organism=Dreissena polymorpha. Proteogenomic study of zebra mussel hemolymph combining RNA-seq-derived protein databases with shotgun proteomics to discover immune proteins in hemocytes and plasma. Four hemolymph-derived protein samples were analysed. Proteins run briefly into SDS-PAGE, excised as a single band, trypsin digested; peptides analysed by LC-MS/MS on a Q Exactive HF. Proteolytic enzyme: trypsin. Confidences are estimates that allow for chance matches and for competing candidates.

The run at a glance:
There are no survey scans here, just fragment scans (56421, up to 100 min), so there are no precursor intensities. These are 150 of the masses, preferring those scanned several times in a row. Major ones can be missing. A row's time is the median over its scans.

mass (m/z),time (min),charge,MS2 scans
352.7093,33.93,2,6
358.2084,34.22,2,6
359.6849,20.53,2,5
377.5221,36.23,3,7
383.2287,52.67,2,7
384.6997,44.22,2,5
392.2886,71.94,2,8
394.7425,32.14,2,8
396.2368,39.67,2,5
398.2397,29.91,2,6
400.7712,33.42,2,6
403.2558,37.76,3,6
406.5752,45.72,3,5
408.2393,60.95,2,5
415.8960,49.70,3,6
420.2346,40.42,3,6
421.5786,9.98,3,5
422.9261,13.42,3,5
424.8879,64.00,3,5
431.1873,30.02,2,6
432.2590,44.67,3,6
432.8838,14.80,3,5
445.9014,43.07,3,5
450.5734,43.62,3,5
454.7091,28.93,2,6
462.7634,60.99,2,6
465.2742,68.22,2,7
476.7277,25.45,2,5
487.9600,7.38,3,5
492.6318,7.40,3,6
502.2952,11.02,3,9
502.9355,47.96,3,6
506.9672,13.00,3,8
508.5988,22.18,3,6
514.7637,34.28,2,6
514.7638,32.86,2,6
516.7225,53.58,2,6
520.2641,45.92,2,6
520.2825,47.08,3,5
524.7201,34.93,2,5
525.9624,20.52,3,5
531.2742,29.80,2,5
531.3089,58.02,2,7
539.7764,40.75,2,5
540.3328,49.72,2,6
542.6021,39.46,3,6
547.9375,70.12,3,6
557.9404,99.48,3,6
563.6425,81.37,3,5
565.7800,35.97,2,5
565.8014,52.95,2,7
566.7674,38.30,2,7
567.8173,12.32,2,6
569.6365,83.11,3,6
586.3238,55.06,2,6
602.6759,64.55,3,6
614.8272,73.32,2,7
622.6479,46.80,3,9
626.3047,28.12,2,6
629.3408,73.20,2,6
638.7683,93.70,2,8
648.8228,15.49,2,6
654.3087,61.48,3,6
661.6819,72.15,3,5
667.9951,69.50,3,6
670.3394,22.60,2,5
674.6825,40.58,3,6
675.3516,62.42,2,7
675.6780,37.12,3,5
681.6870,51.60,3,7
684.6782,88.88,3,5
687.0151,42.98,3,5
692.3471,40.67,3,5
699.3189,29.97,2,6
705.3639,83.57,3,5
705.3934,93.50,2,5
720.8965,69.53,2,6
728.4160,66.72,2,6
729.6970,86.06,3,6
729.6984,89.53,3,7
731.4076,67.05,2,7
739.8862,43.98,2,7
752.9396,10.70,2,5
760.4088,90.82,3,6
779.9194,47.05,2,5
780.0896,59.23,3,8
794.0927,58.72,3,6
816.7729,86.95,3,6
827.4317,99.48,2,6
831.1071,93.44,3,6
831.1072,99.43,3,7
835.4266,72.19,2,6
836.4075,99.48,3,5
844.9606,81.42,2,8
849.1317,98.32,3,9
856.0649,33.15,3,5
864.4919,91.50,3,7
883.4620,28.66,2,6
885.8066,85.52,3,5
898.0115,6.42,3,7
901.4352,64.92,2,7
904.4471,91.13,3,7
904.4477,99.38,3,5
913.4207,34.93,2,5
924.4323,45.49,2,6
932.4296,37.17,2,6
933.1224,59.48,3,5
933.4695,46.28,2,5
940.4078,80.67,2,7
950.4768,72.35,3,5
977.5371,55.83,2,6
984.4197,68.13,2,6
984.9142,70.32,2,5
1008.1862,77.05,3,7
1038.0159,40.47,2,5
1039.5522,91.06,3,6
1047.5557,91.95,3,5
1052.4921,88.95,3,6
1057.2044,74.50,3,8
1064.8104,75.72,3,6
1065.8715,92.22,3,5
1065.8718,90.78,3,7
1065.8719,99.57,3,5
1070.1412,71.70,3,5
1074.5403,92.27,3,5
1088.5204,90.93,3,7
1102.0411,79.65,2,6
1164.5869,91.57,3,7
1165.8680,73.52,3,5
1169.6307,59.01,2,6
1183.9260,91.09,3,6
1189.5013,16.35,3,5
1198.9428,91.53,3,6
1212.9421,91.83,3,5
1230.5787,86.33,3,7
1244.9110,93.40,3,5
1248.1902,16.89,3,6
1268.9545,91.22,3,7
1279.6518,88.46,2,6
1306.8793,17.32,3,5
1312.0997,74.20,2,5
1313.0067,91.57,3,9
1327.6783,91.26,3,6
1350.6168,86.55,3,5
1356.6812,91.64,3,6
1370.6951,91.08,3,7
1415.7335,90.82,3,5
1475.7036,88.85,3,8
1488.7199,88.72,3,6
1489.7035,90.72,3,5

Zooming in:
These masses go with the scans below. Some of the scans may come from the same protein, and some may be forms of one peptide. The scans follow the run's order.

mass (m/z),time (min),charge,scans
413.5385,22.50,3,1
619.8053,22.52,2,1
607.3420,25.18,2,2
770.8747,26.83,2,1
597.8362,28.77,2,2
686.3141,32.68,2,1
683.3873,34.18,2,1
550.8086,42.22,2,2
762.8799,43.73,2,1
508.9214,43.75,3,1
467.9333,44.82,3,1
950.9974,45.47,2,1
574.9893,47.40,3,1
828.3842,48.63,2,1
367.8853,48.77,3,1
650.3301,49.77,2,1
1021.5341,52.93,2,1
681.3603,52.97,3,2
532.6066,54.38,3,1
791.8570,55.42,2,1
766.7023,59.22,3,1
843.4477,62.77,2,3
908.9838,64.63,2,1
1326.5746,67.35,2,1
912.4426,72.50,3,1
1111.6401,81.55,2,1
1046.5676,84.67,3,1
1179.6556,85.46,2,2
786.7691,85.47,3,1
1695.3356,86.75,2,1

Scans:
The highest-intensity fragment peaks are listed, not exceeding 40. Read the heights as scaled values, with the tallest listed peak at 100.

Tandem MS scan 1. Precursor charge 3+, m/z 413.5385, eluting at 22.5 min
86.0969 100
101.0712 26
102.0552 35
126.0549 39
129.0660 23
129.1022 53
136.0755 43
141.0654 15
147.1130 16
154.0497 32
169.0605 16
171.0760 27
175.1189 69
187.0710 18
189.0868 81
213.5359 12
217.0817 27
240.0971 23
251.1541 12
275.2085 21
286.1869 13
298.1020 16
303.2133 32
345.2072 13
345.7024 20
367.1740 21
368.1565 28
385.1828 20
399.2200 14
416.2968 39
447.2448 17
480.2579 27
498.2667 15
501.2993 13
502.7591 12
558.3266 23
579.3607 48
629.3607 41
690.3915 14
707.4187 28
Matched peaks: y1 +R at 175.1189; y2 +K at 303.2133; y3 +I at 416.2968; y4 +Y at 579.3607; y5 +Q at 707.4187; y7++ +GE at 447.2448; b2 +SE at 217.0817; y2-NH3 at 286.1869; y5-NH3 at 690.3915; y5-NH3++ at 345.7024; y8-H2O++ at 502.7591; a2 at 189.0868; internal EG-H2O at 169.0605; internal EG at 187.0710; L/I immonium at 86.0969; Q immonium at 101.0712; E immonium at 102.0552; Y immonium at 136.0755
Candidate peptides:
1. SEEGEQYIKR | 99%
Protein: Protein sleepless (DPMN_131817, A0A9D4JBI7)

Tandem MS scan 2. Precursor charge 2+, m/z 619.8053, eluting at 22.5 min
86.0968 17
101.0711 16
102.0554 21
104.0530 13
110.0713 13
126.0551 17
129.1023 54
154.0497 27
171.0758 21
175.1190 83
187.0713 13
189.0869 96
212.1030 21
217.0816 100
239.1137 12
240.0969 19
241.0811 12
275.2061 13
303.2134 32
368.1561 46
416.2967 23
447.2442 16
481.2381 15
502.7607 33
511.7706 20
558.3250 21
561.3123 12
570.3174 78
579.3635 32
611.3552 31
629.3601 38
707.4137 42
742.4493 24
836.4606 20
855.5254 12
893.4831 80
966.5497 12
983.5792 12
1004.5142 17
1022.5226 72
The same neutral mass as scan 1, in a different charge state and at about the same time. Recurring here: scan 1's b2, y1, y2, y3, y4, y5 and y7++.
Matched peaks: y1 +R at 175.1190; y2 +K at 303.2134; y3 +I at 416.2967; y4 +Y at 579.3635; y5 +Q at 707.4137; y6 +E at 836.4606; y7 +G at 893.4831; y7++ at 447.2442; y8 +E at 1022.5226; y8++ at 511.7706; b2 +SE at 217.0816; y8-H2O at 1004.5142; y8-H2O++ at 502.7607; a2 at 189.0869; internal EG at 187.0713; L/I immonium at 86.0968; Q immonium at 101.0711; E immonium at 102.0554
Candidate peptides:
1. SEEGEQYIKR | 99%
Protein: Protein sleepless (DPMN_131817, A0A9D4JBI7)

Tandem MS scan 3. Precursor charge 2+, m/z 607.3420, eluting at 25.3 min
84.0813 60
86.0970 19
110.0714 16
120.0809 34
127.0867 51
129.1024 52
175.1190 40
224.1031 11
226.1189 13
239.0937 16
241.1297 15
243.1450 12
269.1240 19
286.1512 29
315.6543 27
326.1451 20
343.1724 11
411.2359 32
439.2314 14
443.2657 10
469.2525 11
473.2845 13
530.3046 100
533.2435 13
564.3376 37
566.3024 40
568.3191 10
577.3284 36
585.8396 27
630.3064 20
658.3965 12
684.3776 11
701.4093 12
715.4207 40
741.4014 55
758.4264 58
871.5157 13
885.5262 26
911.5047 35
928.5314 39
Matched peaks: no assignments
Candidate peptides: no reliable match

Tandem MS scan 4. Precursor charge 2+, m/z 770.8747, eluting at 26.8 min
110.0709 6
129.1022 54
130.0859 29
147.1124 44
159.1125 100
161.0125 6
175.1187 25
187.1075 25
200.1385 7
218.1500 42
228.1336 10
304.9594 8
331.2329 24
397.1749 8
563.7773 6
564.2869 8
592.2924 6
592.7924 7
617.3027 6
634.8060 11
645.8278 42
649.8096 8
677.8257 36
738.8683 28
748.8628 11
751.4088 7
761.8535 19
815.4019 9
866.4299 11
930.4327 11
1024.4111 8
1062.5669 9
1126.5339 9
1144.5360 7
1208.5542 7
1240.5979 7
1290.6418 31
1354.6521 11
Matched peaks: y1 +K at 147.1124; y2 +A at 218.1500; y3 +L at 331.2329; y7 at 815.4019; y8 +D at 930.4327; y10++ +PV at 563.7773; y11++ +G at 592.2924; y12 +G at 1240.5979; y14 +GG at 1354.6521; y14++ at 677.8257; b2 +SV at 187.1075; y1-H2O at 129.1022; y1-NH3 at 130.0859; y2-H2O at 200.1385; y7-CH4SO at 751.4088; y8-CH4SO at 866.4299; y14-CH4SO at 1290.6418; y14-CH4SO++ at 645.8278; a2 at 159.1125; H immonium at 110.0709; y11++ M+1 at 592.7924
Candidate peptides:
1. SVGGGGPVDHM(+15.99)AELAK | 99%
Protein: WH1 domain-containing protein (DPMN_088848, A0A9D4KVA4)

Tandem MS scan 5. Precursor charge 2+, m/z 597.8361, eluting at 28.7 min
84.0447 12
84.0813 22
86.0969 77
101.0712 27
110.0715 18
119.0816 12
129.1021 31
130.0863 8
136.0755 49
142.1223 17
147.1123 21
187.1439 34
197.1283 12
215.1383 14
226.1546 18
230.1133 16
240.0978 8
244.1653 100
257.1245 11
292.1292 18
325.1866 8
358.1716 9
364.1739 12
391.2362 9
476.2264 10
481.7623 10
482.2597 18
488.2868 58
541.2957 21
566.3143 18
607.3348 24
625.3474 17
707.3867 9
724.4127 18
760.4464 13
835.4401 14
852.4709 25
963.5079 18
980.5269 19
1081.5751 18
Matched peaks: y1 +K at 147.1123; y2 +P at 244.1653; y3 +F at 391.2362; y4 +P at 488.2868; y5 +H at 625.3474; y6 +V at 724.4127; y7 +Q at 852.4709; y8 +Q at 980.5269; y9 +T at 1081.5751; y9++ at 541.2957; b2 +IT at 215.1383; b6 at 707.3867; y1-H2O at 129.1021; y1-NH3 at 130.0863; y2-H2O at 226.1546; y7-NH3 at 835.4401; y8-NH3 at 963.5079; y8-NH3++ at 482.2597; b2-H2O at 197.1283; b3-H2O at 325.1866; a2 at 187.1439; internal TQ at 230.1133; internal QQ at 257.1245; internal TQQ at 358.1716; Q-NH3 immonium at 84.0447; K-NH3 immonium at 84.0813; L/I immonium at 86.0969; Q immonium at 101.0712; H immonium at 110.0715
Candidate peptides:
1. ITQQVHPFPK | 99%
Protein: Transglutaminase-like domain-containing protein (DPMN_165243, A0A9D4EVQ6)

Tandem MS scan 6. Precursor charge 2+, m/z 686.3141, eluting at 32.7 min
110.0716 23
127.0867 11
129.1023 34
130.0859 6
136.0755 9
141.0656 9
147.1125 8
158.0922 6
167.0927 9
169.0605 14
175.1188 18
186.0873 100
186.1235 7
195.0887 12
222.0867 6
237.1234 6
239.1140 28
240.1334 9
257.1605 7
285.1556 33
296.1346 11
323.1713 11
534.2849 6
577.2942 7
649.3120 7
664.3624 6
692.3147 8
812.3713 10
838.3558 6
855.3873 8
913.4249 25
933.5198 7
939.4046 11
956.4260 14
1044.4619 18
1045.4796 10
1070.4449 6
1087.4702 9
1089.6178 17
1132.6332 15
Matched peaks: y1 +K at 147.1125; y5 at 577.2942; y6 +D at 692.3147; y7 +Y at 855.3873; y8 +T at 956.4260; y9 +M at 1087.4702; b2 +AN at 186.0873; b3 +V at 285.1556; y1-H2O at 129.1023; y1-NH3 at 130.0859; y7-NH3 at 838.3558; y8-NH3 at 939.4046; y9-NH3 at 1070.4449; b2-NH3 at 169.0605; a2 at 158.0922; a3 at 257.1605; Y immonium at 136.0755
Candidate peptides:
1. ANVMTYDDGSK(+43.01)K | 85%
Protein: WH1 domain-containing protein (DPMN_088848, A0A9D4KVA4)

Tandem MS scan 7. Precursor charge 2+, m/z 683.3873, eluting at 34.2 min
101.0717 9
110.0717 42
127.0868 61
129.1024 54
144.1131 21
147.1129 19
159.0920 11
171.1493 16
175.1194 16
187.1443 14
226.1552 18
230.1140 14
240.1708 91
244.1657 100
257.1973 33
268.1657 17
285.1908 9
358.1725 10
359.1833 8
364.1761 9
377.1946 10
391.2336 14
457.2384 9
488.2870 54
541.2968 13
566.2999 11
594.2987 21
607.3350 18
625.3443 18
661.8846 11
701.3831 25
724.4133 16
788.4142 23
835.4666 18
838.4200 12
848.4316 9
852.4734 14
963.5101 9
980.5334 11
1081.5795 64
Relative to scan 5, this peptide measures about 171.10 Da heavier. The peaks in common include that scan's y3, y4, y5, y6, y7, y8, y9 and y9++.
Matched peaks: y1 +K at 147.1129; y2 +P at 244.1657; y3 +F at 391.2336; y4 +P at 488.2870; y5 +H at 625.3443; y6 +V at 724.4133; y7 +Q at 852.4734; y8 +Q at 980.5334; y9 +T at 1081.5795; y9++ at 541.2968; b2 +K(+43.01)I at 285.1908; y1-H2O at 129.1024; y2-H2O at 226.1552; y8-NH3 at 963.5101; b2-NH3 at 268.1657; a1 at 144.1131; a2 at 257.1973; internal TQ at 230.1140; internal TQQ at 358.1725; internal TQQV at 457.2384; Q immonium at 101.0717; H immonium at 110.0717
Candidate peptides:
1. K(+43.01)ITQQVHPFPK | 90%
Protein: Transglutaminase-like domain-containing protein (DPMN_165243, A0A9D4EVQ6)

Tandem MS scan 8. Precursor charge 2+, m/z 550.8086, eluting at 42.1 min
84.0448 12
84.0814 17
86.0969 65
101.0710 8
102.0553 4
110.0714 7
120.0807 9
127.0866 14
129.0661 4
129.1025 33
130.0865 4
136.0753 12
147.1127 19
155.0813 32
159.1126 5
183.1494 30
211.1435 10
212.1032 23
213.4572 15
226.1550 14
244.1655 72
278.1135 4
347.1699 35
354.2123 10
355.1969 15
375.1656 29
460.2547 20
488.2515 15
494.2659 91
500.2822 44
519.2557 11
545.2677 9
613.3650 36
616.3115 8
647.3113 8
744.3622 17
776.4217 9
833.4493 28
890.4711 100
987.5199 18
Matched peaks: y1 +K at 147.1127; y2 +P at 244.1655; y5 +GAQ at 500.2822; y6 +L at 613.3650; y7 +Y at 776.4217; y8 +G at 833.4493; y9 +G at 890.4711; y10 +P at 987.5199; y10++ at 494.2659; b2 +LP at 211.1435; b5 +GGY at 488.2515; y1-H2O at 129.1025; y1-NH3 at 130.0865; y2-H2O at 226.1550; y3-H2O at 354.2123; y3-NH3 at 355.1969; a2 at 183.1494; a5 at 460.2547; internal PG-CO at 127.0866; internal GA at 129.0661; internal PG at 155.0813; internal PGG at 212.1032; internal GGY at 278.1135; internal PGGY at 375.1656; internal PGGYLG at 545.2677; Q-NH3 immonium at 84.0448; K-NH3 immonium at 84.0814; L/I immonium at 86.0969; Q immonium at 101.0710; Y immonium at 136.0753
Candidate peptides:
1. LPGGYLGAQPK | 99%
Protein: Transglutaminase-like domain-containing protein (DPMN_165243, A0A9D4EVQ6)

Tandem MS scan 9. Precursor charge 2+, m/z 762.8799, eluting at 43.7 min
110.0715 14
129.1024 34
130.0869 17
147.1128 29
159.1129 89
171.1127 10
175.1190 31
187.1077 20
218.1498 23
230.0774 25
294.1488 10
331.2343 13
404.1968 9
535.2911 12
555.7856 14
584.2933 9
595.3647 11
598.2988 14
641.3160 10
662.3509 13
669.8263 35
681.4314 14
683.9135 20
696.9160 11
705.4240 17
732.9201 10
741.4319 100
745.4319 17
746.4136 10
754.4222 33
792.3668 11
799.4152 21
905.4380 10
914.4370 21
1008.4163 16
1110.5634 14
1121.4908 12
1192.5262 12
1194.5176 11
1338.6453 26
Compared with scan 4, this peptide measures about 15.99 Da lighter. Shared peaks include scan 4's b2, y1, y2 and y3. Shifted by that mass, divided by the ion's charge: that scan's y7 to 799.4152, y8 to 914.4370, y10++ to 555.7856, y11++ to 584.2933, y14 to 1338.6453.
Matched peaks: y1 +K at 147.1128; y2 +A at 218.1498; y3 +L at 331.2343; y6 +MAE at 662.3509; y7 +H at 799.4152; y8 +D at 914.4370; y10 +PV at 1110.5634; y10++ at 555.7856; y11++ +G at 584.2933; y13++ +GG at 641.3160; y14 +G at 1338.6453; y14++ at 669.8263; b2 +SV at 187.1077; b13 at 1194.5176; y1-H2O at 129.1024; y1-NH3 at 130.0869; a2 at 159.1129; H immonium at 110.0715
Candidate peptides:
1. SVGGGGPVDHMAELAK | 99%
Protein: WH1 domain-containing protein (DPMN_088848, A0A9D4KVA4)

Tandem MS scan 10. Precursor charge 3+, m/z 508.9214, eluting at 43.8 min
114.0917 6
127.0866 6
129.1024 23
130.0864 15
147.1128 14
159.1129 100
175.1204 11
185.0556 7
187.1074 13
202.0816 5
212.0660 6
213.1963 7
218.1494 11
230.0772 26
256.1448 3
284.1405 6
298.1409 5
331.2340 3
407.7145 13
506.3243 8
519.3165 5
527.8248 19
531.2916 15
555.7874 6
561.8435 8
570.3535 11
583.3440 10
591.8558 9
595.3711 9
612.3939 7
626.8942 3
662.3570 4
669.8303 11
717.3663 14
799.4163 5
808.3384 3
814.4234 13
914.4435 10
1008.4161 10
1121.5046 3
Same neutral mass as scan 9, at another charge and at about the same time. Shared peaks include scan 9's y1, y2, y3, y6, y7, y8, y10++ and y14++.
Matched peaks: y1 +K at 147.1128; y2 +A at 218.1494; y3 +L at 331.2340; y6 +MAE at 662.3570; y7 +H at 799.4163; y8 +D at 914.4435; y10++ +PV at 555.7874; y14++ at 669.8303; b2 +SV at 187.1074; y1-H2O at 129.1024; y1-NH3 at 130.0864; a2 at 159.1129
Candidate peptides:
1. SVGGGGPVDHMAELAK | 99%
Protein: WH1 domain-containing protein (DPMN_088848, A0A9D4KVA4)

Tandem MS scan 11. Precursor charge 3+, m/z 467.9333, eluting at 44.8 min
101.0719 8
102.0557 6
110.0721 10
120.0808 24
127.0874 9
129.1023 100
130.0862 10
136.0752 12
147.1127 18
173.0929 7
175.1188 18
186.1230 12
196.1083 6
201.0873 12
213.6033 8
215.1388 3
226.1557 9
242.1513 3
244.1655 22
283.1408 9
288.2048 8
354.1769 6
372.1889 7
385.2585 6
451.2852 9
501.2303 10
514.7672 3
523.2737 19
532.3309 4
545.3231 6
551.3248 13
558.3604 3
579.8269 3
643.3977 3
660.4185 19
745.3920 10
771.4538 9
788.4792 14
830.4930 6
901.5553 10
Matched peaks: y1 +K at 147.1127; y2 +P at 244.1655; y5 +FRI at 660.4185; y6 +Q at 788.4792; y7 +L at 901.5553; y7++ at 451.2852; y9++ +AE at 551.3248; b4 at 372.1889; b5 +E at 501.2303; b9++ at 523.2737; y1-H2O at 129.1023; y1-NH3 at 130.0862; y2-H2O at 226.1557; y5-NH3 at 643.3977; y6-NH3 at 771.4538; b3-H2O at 283.1408; b4-H2O at 354.1769; b9-NH3++ at 514.7672; internal AE-CO at 173.0929; internal GK at 186.1230; internal AE at 201.0873; internal LQ at 242.1513; internal LQFR at 545.3231; Q immonium at 101.0719; E immonium at 102.0557; F immonium at 120.0808
Candidate peptides:
1. DGKAELQFRIPK | 99%
Protein: Transglutaminase-like domain-containing protein (DPMN_165243, A0A9D4EVQ6)

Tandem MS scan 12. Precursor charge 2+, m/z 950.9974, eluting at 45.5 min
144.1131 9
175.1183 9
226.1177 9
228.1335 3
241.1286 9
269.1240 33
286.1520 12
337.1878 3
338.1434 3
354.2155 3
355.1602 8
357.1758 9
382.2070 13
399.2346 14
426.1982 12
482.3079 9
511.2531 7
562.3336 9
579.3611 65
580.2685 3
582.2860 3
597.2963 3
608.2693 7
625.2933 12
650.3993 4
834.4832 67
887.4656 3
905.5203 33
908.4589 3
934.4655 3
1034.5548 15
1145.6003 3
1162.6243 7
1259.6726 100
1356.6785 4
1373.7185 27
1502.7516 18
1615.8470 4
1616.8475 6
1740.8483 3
Matched peaks: y1 +R at 175.1183; y4 +PPI at 482.3079; y5 +P at 579.3611; y6 +A at 650.3993; y8 +PS at 834.4832; y9 +A at 905.5203; y10 +E at 1034.5548; y11 +Q at 1162.6243; y12 +P at 1259.6726; y13 +N at 1373.7185; y14 +E at 1502.7516; y15 +I at 1615.8470; b2 +K(+43.01)N at 286.1520; b3 +I at 399.2346; y5-NH3 at 562.3336; y11-NH3 at 1145.6003; y13-NH3 at 1356.6785; b2-NH3 at 269.1240; b3-NH3 at 382.2070; b4-NH3 at 511.2531; b5-NH3 at 625.2933; a1 at 144.1131; internal PQ at 226.1177; internal NI at 228.1335; internal PQE at 355.1602; internal NIE at 357.1758; internal PQEA at 426.1982; y15 M+1 at 1616.8475
Candidate peptides:
1. K(+43.01)NIENPQEAPSAPPPIR | 85%
Protein: WH1 domain-containing protein (DPMN_088848, A0A9D4KVA4)

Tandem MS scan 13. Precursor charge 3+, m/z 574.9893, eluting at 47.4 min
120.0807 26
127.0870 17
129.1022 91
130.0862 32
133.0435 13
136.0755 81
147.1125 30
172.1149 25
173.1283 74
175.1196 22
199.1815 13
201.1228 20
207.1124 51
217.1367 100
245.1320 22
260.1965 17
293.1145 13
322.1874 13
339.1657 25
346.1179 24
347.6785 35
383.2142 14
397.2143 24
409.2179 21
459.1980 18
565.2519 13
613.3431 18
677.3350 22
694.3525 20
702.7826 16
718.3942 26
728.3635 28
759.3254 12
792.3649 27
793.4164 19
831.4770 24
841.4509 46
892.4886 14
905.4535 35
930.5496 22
Matched peaks: y1 +K at 147.1125; y2 +L at 260.1965; y6 at 718.3942; y7 +I at 831.4770; y8 +V at 930.5496; b6 at 694.3525; b6++ at 347.6785; b7 +V at 793.4164; b7++ at 397.2143; b8 +V at 892.4886; y1-H2O at 129.1022; y1-NH3 at 130.0862; b6-NH3 at 677.3350; b6-NH3++ at 339.1657; internal NC(+57.02)A at 346.1179; C(cam) immonium at 133.0435
Candidate peptides:
1. KLADHEVVINC(+57.02)AILK | 90%
Protein: WH1 domain-containing protein (DPMN_088848, A0A9D4KVA4)

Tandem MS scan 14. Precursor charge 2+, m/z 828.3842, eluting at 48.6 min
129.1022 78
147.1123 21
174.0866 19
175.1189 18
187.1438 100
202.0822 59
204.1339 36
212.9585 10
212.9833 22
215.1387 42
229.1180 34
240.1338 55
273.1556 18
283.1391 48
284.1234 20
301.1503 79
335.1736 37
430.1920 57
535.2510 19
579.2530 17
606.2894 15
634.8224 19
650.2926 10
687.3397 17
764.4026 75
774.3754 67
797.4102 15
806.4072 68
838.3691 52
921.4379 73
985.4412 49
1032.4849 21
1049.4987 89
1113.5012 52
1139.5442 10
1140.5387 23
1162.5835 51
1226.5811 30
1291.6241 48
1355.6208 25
Matched peaks: y1 +R at 175.1189; y4 +QEM(+15.99) at 579.2530; y5 +A at 650.2926; y7 +ST at 838.3691; y8 +F at 985.4412; y9 +Q at 1113.5012; y10 +I at 1226.5811; y11 +E at 1355.6208; b2 +NS at 202.0822; b3 +V at 301.1503; b4 +E at 430.1920; y6-CH4SO at 687.3397; y7-CH4SO at 774.3754; y8-CH4SO at 921.4379; y9-CH4SO at 1049.4987; y10-CH4SO at 1162.5835; y11-CH4SO at 1291.6241; b3-H2O at 283.1391; b3-NH3 at 284.1234; a2 at 174.0866; a3 at 273.1556
Candidate peptides:
1. NSVEIQFSTAQEM(+15.99)R | 90%
Protein: Transglutaminase-like domain-containing protein (DPMN_165243, A0A9D4EVQ6)

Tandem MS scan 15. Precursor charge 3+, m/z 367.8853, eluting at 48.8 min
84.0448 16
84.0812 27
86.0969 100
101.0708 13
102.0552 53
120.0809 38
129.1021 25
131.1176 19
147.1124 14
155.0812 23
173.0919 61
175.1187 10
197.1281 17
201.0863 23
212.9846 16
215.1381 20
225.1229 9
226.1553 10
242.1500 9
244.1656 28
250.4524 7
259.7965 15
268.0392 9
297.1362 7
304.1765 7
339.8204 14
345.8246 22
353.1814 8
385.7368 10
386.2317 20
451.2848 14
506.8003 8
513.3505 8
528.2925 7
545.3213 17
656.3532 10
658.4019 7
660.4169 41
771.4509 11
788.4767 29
Against scan 11, the neutral mass is about 300.14 Da lighter. Recurring here: that scan's y1, y2, y5, y6 and y7++. Shifted by that mass: scan 11's b5 to 201.0863 (b2 here).
Matched peaks: y1 +K at 147.1124; y2 +P at 244.1656; y4 +RI at 513.3505; y5 +F at 660.4169; y6 +Q at 788.4767; y7++ +L at 451.2848; b2 +AE at 201.0863; y1-H2O at 129.1021; y2-H2O at 226.1553; y6-NH3 at 771.4509; y6-NH3++ at 386.2317; y8-H2O++ at 506.8003; a2 at 173.0919; internal LQ at 242.1500; internal FR at 304.1765; internal LQFR at 545.3213; E-H2O immonium at 84.0448; K-NH3 immonium at 84.0812; L/I immonium at 86.0969; Q immonium at 101.0708; E immonium at 102.0552; F immonium at 120.0809
Candidate peptides:
1. AELQFRIPK | 99%
Protein: Transglutaminase-like domain-containing protein (DPMN_165243, A0A9D4EVQ6)

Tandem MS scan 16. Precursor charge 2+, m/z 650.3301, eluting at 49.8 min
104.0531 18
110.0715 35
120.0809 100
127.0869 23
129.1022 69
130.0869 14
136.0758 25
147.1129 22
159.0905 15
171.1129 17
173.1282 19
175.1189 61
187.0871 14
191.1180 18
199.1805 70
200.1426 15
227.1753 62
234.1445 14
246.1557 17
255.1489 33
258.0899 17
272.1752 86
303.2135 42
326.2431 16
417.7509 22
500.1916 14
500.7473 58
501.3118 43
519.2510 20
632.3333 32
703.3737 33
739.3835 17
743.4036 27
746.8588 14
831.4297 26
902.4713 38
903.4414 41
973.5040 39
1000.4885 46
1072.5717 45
Matched peaks: y1 +K at 147.1129; y2 +S at 234.1445; y8 at 743.4036; y9 +C(+57.02) at 903.4414; y10 +P at 1000.4885; y10++ at 500.7473; y1-H2O at 129.1022; y1-NH3 at 130.0869; a2 at 272.1752; internal PC(+57.02)GNA at 500.1916; W immonium at 159.0905
Candidate peptides:
1. WIPC(+57.02)GNAPGLSK | 99%
Protein: WH1 domain-containing protein (DPMN_088848, A0A9D4KVA4)

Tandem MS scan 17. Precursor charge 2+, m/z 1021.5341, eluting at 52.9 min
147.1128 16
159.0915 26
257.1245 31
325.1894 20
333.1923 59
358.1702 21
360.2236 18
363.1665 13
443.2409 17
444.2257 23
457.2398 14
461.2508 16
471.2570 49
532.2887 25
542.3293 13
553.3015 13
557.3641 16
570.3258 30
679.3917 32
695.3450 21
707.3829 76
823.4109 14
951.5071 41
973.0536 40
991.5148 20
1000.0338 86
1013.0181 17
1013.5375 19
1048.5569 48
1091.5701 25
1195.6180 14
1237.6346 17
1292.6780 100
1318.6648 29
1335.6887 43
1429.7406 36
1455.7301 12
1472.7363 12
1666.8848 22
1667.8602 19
Relative to scan 5, this peptide measures about 847.40 Da heavier. Shared peaks include scan 5's b6 and y1. Moved by the same mass: that scan's y2 to 1091.5701 (y8 here), y4 to 1335.6887 (y10 here), y5 to 1472.7363 (y11 here).
Matched peaks: y1 +K at 147.1128; y2 +W at 333.1923; y3 +Q at 461.2508; y4 +A at 532.2887; y5 +Y at 695.3450; y6 +Q at 823.4109; y8 +PK(+43.01) at 1091.5701; y10 +PF at 1335.6887; y11 +H at 1472.7363; b4 at 471.2570; b5 +V at 570.3258; b6 +H at 707.3829; b8 +PF at 951.5071; b9 +P at 1048.5569; y3-H2O at 443.2409; y3-NH3 at 444.2257; y10-NH3 at 1318.6648; y11-NH3 at 1455.7301; b3-H2O at 325.1894; b5-NH3 at 553.3015; a5 at 542.3293; a6 at 679.3917; p-NH3++ at 1013.0181; internal QQ at 257.1245; internal TQQ at 358.1702; internal QYA at 363.1665; internal TQQV at 457.2398; W immonium at 159.0915
Candidate peptides:
1. ITQQVHPFPK(+43.01)QYAQWK | 90%
Protein: Transglutaminase-like domain-containing protein (DPMN_165243, A0A9D4EVQ6)

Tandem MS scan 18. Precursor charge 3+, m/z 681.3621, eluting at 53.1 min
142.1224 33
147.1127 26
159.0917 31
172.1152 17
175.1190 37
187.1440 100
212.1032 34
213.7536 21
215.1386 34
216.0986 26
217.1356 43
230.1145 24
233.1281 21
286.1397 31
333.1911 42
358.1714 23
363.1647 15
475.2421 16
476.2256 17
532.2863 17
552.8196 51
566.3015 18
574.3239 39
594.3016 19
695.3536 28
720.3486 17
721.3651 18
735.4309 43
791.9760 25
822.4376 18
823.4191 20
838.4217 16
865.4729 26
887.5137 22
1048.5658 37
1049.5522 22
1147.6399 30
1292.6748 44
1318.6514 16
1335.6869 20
The same neutral mass and time as scan 17, whose b9, y2, y4, y5, y6 and y10 recur. So it is probably the same peptide, although on its own this scan gives no match.
Matched peaks: no assignments
Candidate peptides: not identified

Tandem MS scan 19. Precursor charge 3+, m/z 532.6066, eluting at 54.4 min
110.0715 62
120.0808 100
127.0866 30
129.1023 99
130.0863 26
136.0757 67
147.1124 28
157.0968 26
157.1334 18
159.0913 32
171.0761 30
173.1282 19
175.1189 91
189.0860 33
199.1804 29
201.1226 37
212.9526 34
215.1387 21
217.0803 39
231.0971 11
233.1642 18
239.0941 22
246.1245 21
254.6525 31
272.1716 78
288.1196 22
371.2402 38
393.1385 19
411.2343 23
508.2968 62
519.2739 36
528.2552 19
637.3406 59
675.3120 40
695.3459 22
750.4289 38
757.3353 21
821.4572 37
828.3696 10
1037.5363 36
Matched peaks: y1 +R at 175.1189; y2 +P at 272.1716; y3 +V at 371.2402; y4 +H at 508.2968; y4++ at 254.6525; y5 +E at 637.3406; y6 +L at 750.4289; y7 +A at 821.4572; y7++ at 411.2343; y9 +SE at 1037.5363; y9++ at 519.2739; b7-H2O at 757.3353; b8-H2O at 828.3696; internal ST-H2O at 171.0761; internal IS-CO at 173.1282; internal ST at 189.0860; internal IS at 201.1226; internal SE at 217.0803; internal TE at 231.0971; internal SEA at 288.1196; H immonium at 110.0715
Candidate peptides:
1. QSTEISEALEHVPR | 99%
Protein: Galactose mutarotase (DPMN_094782, A0A9D4L5N7)

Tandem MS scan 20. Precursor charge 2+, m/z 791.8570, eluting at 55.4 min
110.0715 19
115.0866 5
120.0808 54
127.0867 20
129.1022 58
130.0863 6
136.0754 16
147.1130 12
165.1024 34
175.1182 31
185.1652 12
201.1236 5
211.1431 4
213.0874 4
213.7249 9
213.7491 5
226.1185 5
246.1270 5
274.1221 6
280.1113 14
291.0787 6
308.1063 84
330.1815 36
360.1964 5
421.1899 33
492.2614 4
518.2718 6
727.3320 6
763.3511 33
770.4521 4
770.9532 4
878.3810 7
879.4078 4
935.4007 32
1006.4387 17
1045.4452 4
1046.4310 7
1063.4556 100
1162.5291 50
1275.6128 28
Matched peaks: y1 +R at 175.1182; y3 +AN at 360.1964; y5 +SA at 518.2718; y7 +NM at 763.3511; y8 +D at 878.3810; y9 +G at 935.4007; y10 +A at 1006.4387; y11 +G at 1063.4556; y12 +V at 1162.5291; y13 +L at 1275.6128; b2 +FC(+57.02) at 308.1063; b3 +L at 421.1899; y11-H2O at 1045.4452; y11-NH3 at 1046.4310; a2 at 280.1113; internal C(+57.02)L-CO at 246.1270; internal C(+57.02)L at 274.1221; F immonium at 120.0808
Candidate peptides:
1. FC(+57.02)LVGAGDNMSAANR | 99%
Protein: Uncharacterized protein (DPMN_011168, A0A9D4N017)

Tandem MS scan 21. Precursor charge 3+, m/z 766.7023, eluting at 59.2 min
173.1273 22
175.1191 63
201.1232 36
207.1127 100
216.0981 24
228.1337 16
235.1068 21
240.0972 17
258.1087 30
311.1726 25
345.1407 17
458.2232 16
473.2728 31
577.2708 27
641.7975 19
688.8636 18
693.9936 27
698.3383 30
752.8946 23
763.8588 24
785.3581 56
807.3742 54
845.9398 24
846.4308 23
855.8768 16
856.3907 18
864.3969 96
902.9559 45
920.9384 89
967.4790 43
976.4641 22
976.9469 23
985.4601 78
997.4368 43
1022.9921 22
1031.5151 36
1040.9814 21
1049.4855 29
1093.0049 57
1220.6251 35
Matched peaks: y1 +R at 175.1191; y6 at 785.3581; y8 +PD at 997.4368; y9++ +R at 577.2708; y10++ +E at 641.7975; y11++ +L at 698.3383; y12++ +M at 763.8588; y13++ +S at 807.3742; y14++ +N at 864.3969; y15++ +L at 920.9384; y16++ +E at 985.4601; y17++ +Q at 1049.4855; y18++ +S at 1093.0049; b2 +LS at 201.1232; b4 +QE at 458.2232; y14-NH3++ at 855.8768; y16-NH3++ at 976.9469; y17-NH3++ at 1040.9814; b3-H2O at 311.1726; a2 at 173.1273; internal SQ at 216.0981; internal LN at 228.1337; internal QE-H2O at 240.0972; internal QE at 258.1087; internal SQE at 345.1407
Candidate peptides:
1. LSQELNSMLERPDYC(+57.02)SVTR | 99%
Protein: Gelsolin-like domain-containing protein (DPMN_035123, A0A9D4M8M8)

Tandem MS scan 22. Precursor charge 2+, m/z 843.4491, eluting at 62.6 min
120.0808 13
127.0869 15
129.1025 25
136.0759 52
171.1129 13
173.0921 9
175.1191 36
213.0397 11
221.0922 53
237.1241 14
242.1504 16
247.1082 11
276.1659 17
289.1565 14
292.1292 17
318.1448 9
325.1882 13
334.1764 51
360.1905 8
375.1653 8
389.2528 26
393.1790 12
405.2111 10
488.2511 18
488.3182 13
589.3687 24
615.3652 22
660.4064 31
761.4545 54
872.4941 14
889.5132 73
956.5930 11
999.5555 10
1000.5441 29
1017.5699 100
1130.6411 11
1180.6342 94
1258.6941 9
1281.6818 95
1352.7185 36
Matched peaks: y1 +R at 175.1191; y2 +T at 276.1659; y3 +L at 389.2528; y4 +V at 488.3182; y5 +T at 589.3687; y6 +A at 660.4064; y7 +T at 761.4545; y8 +Q at 889.5132; y9 +Q at 1017.5699; y10 +Y at 1180.6342; y11 +T at 1281.6818; y12 +A at 1352.7185; b2 +YG at 221.0922; b3 +L at 334.1764; b4 +A at 405.2111; y8-NH3 at 872.4941; y9-H2O at 999.5555; y9-NH3 at 1000.5441; b5-H2O at 488.2511; internal GL at 171.1129; internal AT at 173.0921; internal GLA at 242.1504; internal YQ at 292.1292; internal TYQ-H2O at 375.1653; internal TYQ at 393.1790; Y immonium at 136.0759
Candidate peptides:
1. YGLATYQQTATVLTR | 99%
Protein: Transglutaminase-like domain-containing protein (DPMN_165243, A0A9D4EVQ6)

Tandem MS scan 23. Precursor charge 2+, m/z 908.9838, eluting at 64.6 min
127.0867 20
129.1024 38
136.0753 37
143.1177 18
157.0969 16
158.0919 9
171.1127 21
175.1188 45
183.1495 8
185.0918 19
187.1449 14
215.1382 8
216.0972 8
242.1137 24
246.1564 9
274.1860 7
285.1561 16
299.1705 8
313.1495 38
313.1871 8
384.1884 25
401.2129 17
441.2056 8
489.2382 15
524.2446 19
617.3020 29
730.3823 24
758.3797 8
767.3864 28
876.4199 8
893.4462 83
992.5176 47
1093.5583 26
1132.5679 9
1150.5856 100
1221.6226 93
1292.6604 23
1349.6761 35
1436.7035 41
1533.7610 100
Matched peaks: y1 +R at 175.1188; y2 +A at 246.1564; y4 +EN at 489.2382; y5 +Q at 617.3020; y6 +I at 730.3823; y7 +Y at 893.4462; y8 +V at 992.5176; y9 +T at 1093.5583; y10 +G at 1150.5856; y11 +A at 1221.6226; y12 +A at 1292.6604; y13 +G at 1349.6761; y14 +S at 1436.7035; y15 +P at 1533.7610; y15++ at 767.3864; b2 +GL at 171.1127; y1-NH3 at 158.0919; y7-NH3 at 876.4199; y10-H2O at 1132.5679; y15-H2O++ at 758.3797; a2 at 143.1177; internal PS-CO at 157.0969; internal PS at 185.0918; internal SGA at 216.0972; internal PSG at 242.1137; internal PSGA at 313.1495; internal PSGAA at 384.1884; internal PSGAAG at 441.2056; Y immonium at 136.0753
Candidate peptides:
1. GLLPSGAAGTVYIQENAR | 99%
Protein: Uncharacterized protein (DPMN_003927, A0A9D4MPT8)

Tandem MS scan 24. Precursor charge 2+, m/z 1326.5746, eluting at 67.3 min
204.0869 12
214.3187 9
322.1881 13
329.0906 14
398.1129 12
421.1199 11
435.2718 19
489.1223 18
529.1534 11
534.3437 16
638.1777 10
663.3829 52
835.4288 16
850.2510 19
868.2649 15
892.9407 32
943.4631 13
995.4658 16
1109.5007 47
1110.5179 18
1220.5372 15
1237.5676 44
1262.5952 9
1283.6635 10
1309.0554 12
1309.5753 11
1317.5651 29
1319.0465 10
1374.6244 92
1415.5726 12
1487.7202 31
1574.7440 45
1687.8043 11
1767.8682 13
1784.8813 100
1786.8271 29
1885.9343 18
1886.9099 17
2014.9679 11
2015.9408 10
Matched peaks: y2 +FR at 322.1881; y3 +L at 435.2718; y4 +V at 534.3437; y5 +E at 663.3829; y7 +GD at 835.4288; y8 +C(+57.02) at 995.4658; y9 +N at 1109.5007; y10 +Q at 1237.5676; y11 +H at 1374.6244; y12 +L at 1487.7202; y13 +S at 1574.7440; y14 +L at 1687.8043; y15 +P at 1784.8813; y15++ at 892.9407; y16 +T at 1885.9343; y16++ at 943.4631; y17 +E at 2014.9679; b5 at 638.1777; b7 +ET at 868.2649; b12 at 1415.5726; y10-NH3 at 1220.5372; y15-NH3 at 1767.8682; b3-H2O at 329.0906; b4-H2O at 489.1223; b7-H2O at 850.2510; p-H2O++ at 1317.5651; internal C(+57.02)ME at 421.1199
Candidate peptides:
1. EGC(+57.02)C(+57.02)METPLSLHQNC(+57.02)GDEVLFR | 99%
Protein: Transglutaminase-like domain-containing protein (DPMN_165243, A0A9D4EVQ6)

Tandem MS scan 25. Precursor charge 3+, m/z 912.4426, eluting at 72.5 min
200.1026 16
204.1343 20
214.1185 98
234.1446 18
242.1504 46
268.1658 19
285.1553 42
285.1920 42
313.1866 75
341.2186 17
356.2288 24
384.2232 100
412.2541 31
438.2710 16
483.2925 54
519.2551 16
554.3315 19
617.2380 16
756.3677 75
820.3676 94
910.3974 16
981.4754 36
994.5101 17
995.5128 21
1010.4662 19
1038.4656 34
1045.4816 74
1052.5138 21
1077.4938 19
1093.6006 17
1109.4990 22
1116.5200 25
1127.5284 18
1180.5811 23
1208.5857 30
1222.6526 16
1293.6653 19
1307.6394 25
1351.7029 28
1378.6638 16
Matched peaks: y2 +GK at 204.1343; y4 +WE at 519.2551; y7 +PGM(+15.99) at 820.3676; y9 +PQ at 1045.4816; y10 +A at 1116.5200; y19++ at 1077.4938; b3 +AAA at 214.1185; b4 +V at 313.1866; b5 +A at 384.2232; b6 +V at 483.2925; b14 at 1378.6638; y7-CH4SO at 756.3677; y9-CH4SO at 981.4754; y10-CH4SO at 1052.5138; y11-CH4SO at 1180.5811; y12-CH4SO at 1293.6653; a4 at 285.1920; a5 at 356.2288; internal QA at 200.1026; internal LQ at 242.1504; internal AVAV at 341.2186; internal PGM(+15.99)WE at 617.2380
Candidate peptides:
1. AAAVAVVAGDEWTHLQAPQPGM(+15.99)WEGK | 90%
Protein: Transglutaminase-like domain-containing protein (DPMN_165243, A0A9D4EVQ6)

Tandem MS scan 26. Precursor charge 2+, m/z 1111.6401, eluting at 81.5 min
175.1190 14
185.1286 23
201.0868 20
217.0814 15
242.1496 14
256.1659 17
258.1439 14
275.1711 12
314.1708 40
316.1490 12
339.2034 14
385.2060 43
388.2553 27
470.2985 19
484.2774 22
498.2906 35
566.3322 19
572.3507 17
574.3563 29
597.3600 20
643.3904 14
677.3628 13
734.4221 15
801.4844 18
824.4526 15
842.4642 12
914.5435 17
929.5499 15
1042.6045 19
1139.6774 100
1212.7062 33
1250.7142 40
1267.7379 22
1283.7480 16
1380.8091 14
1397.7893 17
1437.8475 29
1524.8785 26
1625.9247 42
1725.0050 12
Matched peaks: y2 +QK at 275.1711; y3 +L at 388.2553; y5 +SV at 574.3563; y7 +NL at 801.4844; y8 +Q at 929.5499; y10 +PI at 1139.6774; y11 +Q at 1267.7379; y12 +I at 1380.8091; y13 +G at 1437.8475; y14 +S at 1524.8785; y15 +T at 1625.9247; y16 +V at 1725.0050; b2 +AL at 185.1286; b3 +A at 256.1659; b4 +E at 385.2060; b5 +L at 498.2906; b6 +V at 597.3600; b9 +TSG at 842.4642; y2-NH3 at 258.1439; y4-NH3 at 470.2985; y11-NH3 at 1250.7142; b9-H2O at 824.4526; internal AE at 201.0868; internal IQ at 242.1496; internal LAE at 314.1708; internal IQP at 339.2034; internal PIQNL at 566.3322
Candidate peptides:
1. ALAELVTSGIQPIQNLSVLQK | 99%
Protein: maleylacetoacetate isomerase (DPMN_095973, A0A9D4L8X0)
Probable co-eluting peptide: SEVAC(+57.02)DYNAGLQSALAGLINR, charge 2, m/z 1111.54; its peaks: y1 at 175.1190; b2 at 217.0814; b3 at 316.1490; y5 at 572.3507; y6 at 643.3904; y9 at 914.5435; y10 at 1042.6045; y12 at 1212.7062; y13 at 1283.7480; y14 at 1397.7893

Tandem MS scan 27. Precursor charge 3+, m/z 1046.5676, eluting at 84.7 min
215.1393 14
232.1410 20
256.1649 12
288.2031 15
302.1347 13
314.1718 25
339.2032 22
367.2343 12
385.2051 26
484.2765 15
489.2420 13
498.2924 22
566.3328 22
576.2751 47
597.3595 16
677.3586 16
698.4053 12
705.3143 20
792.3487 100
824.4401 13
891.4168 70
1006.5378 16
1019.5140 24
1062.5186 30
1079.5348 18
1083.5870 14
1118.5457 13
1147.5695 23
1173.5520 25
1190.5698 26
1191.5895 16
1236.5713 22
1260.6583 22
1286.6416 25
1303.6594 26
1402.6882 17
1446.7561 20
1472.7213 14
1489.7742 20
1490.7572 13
Compared with scan 26, this peptide measures about 915.42 Da heavier. Shared peaks include scan 26's b3, b4, b5 and b6. Shifted by that mass: that scan's y2 to 1190.5698 (y10 here), y3 to 1303.6594 (y11 here), y5 to 1489.7742 (y13 here).
Matched peaks: y2 +GR at 232.1410; y4 +QE at 489.2420; y5 +S at 576.2751; y6 +E at 705.3143; y7 +S at 792.3487; y8 +V at 891.4168; y9 +K(+43.01) at 1062.5186; y10 +Q at 1190.5698; y11 +L at 1303.6594; y13 +SV at 1489.7742; b3 +ALA at 256.1649; b4 +E at 385.2051; b5 +L at 498.2924; b6 +V at 597.3595; b7 +T at 698.4053; b11 at 1083.5870; y10-NH3 at 1173.5520; y11-NH3 at 1286.6416; y13-NH3 at 1472.7213; b9-H2O at 824.4401; internal LAE at 314.1718; internal IQP at 339.2032; internal PIQNL at 566.3328
Candidate peptides:
1. ALAELVTSGIQPIQNLSVLQK(+43.01)VSESQEGR | 90%
Protein: maleylacetoacetate isomerase (DPMN_095973, A0A9D4L8X0)

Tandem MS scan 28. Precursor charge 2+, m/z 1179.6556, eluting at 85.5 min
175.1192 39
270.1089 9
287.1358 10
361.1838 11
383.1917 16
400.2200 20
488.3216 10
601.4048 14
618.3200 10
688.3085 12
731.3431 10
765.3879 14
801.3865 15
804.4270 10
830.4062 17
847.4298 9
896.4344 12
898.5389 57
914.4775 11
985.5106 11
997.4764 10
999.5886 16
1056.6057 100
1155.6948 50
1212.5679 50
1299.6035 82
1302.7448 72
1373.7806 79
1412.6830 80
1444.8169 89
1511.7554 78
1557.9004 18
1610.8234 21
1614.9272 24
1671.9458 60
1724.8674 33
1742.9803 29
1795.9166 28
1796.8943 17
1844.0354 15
Matched peaks: y1 +R at 175.1192; y4 +SLI at 488.3216; y5 +I at 601.4048; y8 +PAE at 898.5389; y9 +T at 999.5886; y10 +G at 1056.6057; y12 +FV at 1302.7448; y13 +A at 1373.7806; y14 +A at 1444.8169; y15 +L at 1557.9004; y16 +G at 1614.9272; y17 +G at 1671.9458; y18 +A at 1742.9803; y19 +T at 1844.0354; b9 at 801.3865; b10 +L at 914.4775; b11 +A at 985.5106; internal TAGG at 287.1358
Candidate peptides:
1. ALIGC(+57.02)TAGGLAAFVGTPAEISLIR | 90%
Protein: Mitochondrial 2-oxoglutarate/malate carrier protein (DPMN_124131, A0A9D4GS61)

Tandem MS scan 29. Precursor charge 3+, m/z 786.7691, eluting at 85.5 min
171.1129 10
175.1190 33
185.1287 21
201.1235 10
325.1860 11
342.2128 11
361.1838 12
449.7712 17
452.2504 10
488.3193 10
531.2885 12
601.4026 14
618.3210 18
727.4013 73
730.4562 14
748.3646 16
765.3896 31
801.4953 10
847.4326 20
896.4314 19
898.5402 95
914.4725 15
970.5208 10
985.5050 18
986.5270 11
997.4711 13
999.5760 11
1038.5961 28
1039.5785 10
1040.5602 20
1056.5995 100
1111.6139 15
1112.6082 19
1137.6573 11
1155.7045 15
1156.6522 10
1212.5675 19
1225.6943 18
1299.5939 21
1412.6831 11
The same neutral mass as scan 28, at another charge and at about the same time. Recurring here: that scan's b10, b11, y1, y4, y5, y8, y9 and y10.
Matched peaks: y1 +R at 175.1190; y4 +SLI at 488.3193; y5 +I at 601.4026; y6 +E at 730.4562; y7 +A at 801.4953; y8 +P at 898.5402; y8++ at 449.7712; y9 +T at 999.5760; y10 +G at 1056.5995; b2 +AL at 185.1287; b10 at 914.4725; b11 +A at 985.5050; y10-H2O at 1038.5961; y10-NH3 at 1039.5785; y11-H2O at 1137.6573; internal IG at 171.1129; internal IS at 201.1235
Candidate peptides:
1. ALIGC(+57.02)TAGGLAAFVGTPAEISLIR | 90%
Protein: Mitochondrial 2-oxoglutarate/malate carrier protein (DPMN_124131, A0A9D4GS61)

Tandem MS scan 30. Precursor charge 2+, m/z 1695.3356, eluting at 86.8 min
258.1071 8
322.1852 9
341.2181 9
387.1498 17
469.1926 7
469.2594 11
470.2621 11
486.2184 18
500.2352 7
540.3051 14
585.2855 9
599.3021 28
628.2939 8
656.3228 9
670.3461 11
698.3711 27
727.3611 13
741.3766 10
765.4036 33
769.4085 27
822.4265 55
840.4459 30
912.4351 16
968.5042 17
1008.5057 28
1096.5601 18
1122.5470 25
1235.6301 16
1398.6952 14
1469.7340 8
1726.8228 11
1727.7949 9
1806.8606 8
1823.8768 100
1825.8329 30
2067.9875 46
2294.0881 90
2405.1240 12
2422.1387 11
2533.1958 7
Matched peaks: y2 +FR at 322.1852; y3 +F at 469.2594; y7 at 765.4036; y8 +G at 822.4265; y9 +W at 1008.5057; y10 +N at 1122.5470; y11 +L at 1235.6301; y12 +Y at 1398.6952; y13 +A at 1469.7340; y15 +PC(+57.02) at 1726.8228; y16 +P at 1823.8768; y16++ at 912.4351; y18 +PF at 2067.9875; y20 +PE at 2294.0881; y21 +Q at 2422.1387; b3 +IVQ at 341.2181; b4 +E at 470.2621; b5 +E at 599.3021; b6 +V at 698.3711; b7 +A at 769.4085; b8 +A at 840.4459; b9 +Q at 968.5042; b10 +Q at 1096.5601; y21-NH3 at 2405.1240; y22-NH3 at 2533.1958; internal QE at 258.1071; internal QEE at 387.1498; internal VQEE at 486.2184
Candidate peptides:
1. IVQEEVAAQQPEPFPPC(+57.02)AYLNWGPGAAFFR | 90%
Protein: Transglutaminase-like domain-containing protein (DPMN_165243, A0A9D4EVQ6)

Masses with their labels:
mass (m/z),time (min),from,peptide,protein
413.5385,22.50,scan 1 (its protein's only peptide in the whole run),SEEGEQYIKR,Protein sleepless (A0A9D4JBI7) (rests on one peptide)
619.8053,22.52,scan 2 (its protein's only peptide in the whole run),SEEGEQYIKR,Protein sleepless (A0A9D4JBI7) (rests on one peptide)
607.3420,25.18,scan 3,unknown,-
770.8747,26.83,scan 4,SVGGGGPVDHM(+15.99)AELAK,WH1 domain-containing protein (A0A9D4KVA4)
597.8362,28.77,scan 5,ITQQVHPFPK,Transglutaminase-like domain-containing protein (A0A9D4EVQ6)
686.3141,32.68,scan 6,ANVMTYDDGSK(+43.01)K,WH1 domain-containing protein (A0A9D4KVA4)
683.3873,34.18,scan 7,K(+43.01)ITQQVHPFPK,Transglutaminase-like domain-containing protein (A0A9D4EVQ6)
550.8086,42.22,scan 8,LPGGYLGAQPK,Transglutaminase-like domain-containing protein (A0A9D4EVQ6)
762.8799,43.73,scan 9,SVGGGGPVDHMAELAK,WH1 domain-containing protein (A0A9D4KVA4)
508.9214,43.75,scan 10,SVGGGGPVDHMAELAK,WH1 domain-containing protein (A0A9D4KVA4)
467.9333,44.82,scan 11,DGKAELQFRIPK,Transglutaminase-like domain-containing protein (A0A9D4EVQ6)
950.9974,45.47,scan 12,K(+43.01)NIENPQEAPSAPPPIR,WH1 domain-containing protein (A0A9D4KVA4)
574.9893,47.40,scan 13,KLADHEVVINC(+57.02)AILK,WH1 domain-containing protein (A0A9D4KVA4)
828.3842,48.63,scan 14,NSVEIQFSTAQEM(+15.99)R,Transglutaminase-like domain-containing protein (A0A9D4EVQ6)
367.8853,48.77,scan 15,AELQFRIPK,Transglutaminase-like domain-containing protein (A0A9D4EVQ6)
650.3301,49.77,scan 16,WIPC(+57.02)GNAPGLSK,WH1 domain-containing protein (A0A9D4KVA4)
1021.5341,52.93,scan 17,ITQQVHPFPK(+43.01)QYAQWK,Transglutaminase-like domain-containing protein (A0A9D4EVQ6)
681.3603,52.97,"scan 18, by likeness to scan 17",ITQQVHPFPK(+43.01)QYAQWK,Transglutaminase-like domain-containing protein (A0A9D4EVQ6)
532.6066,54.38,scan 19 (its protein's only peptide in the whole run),QSTEISEALEHVPR,Galactose mutarotase (A0A9D4L5N7) (rests on one peptide)
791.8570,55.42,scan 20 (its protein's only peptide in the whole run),FC(+57.02)LVGAGDNMSAANR,Uncharacterized protein (A0A9D4N017) (rests on one peptide)
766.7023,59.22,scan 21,LSQELNSMLERPDYC(+57.02)SVTR,Gelsolin-like domain-containing protein (A0A9D4M8M8)
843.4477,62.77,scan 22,YGLATYQQTATVLTR,Transglutaminase-like domain-containing protein (A0A9D4EVQ6)
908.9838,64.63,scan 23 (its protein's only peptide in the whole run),GLLPSGAAGTVYIQENAR,Uncharacterized protein (A0A9D4MPT8) (rests on one peptide)
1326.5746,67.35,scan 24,EGC(+57.02)C(+57.02)METPLSLHQNC(+57.02)GDEVLFR,Transglutaminase-like domain-containing protein (A0A9D4EVQ6)
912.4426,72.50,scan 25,AAAVAVVAGDEWTHLQAPQPGM(+15.99)WEGK,Transglutaminase-like domain-containing protein (A0A9D4EVQ6)
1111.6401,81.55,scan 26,ALAELVTSGIQPIQNLSVLQK,maleylacetoacetate isomerase (A0A9D4L8X0)
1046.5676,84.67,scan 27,ALAELVTSGIQPIQNLSVLQK(+43.01)VSESQEGR,maleylacetoacetate isomerase (A0A9D4L8X0)
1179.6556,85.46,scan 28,ALIGC(+57.02)TAGGLAAFVGTPAEISLIR,Mitochondrial 2-oxoglutarate/malate carrier protein (A0A9D4GS61)
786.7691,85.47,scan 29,ALIGC(+57.02)TAGGLAAFVGTPAEISLIR,Mitochondrial 2-oxoglutarate/malate carrier protein (A0A9D4GS61)
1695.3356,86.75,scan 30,IVQEEVAAQQPEPFPPC(+57.02)AYLNWGPGAAFFR,Transglutaminase-like domain-containing protein (A0A9D4EVQ6)

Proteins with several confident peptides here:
- Scans 4, 6, 9, 10, 12, 13 and 16: 5 peptides of WH1 domain-containing protein (DPMN_088848, A0A9D4KVA4). These scans cover residues 11-34, 52-66, 296-311 and 317-333 of its 469 residues.
- Scans 5, 7, 8, 11, 14, 15, 17, 22, 24, 25 and 30: 11 peptides of Transglutaminase-like domain-containing protein (DPMN_165243, A0A9D4EVQ6). These scans cover residues 948-1004, 1085-1095, 1116-1129, 1196-1234 and 1240-1265 of its 1299 residues.
- Scans 26 and 27: 2 peptides of maleylacetoacetate isomerase (DPMN_095973, A0A9D4L8X0). These scans cover residues 100-128 of its 218 residues.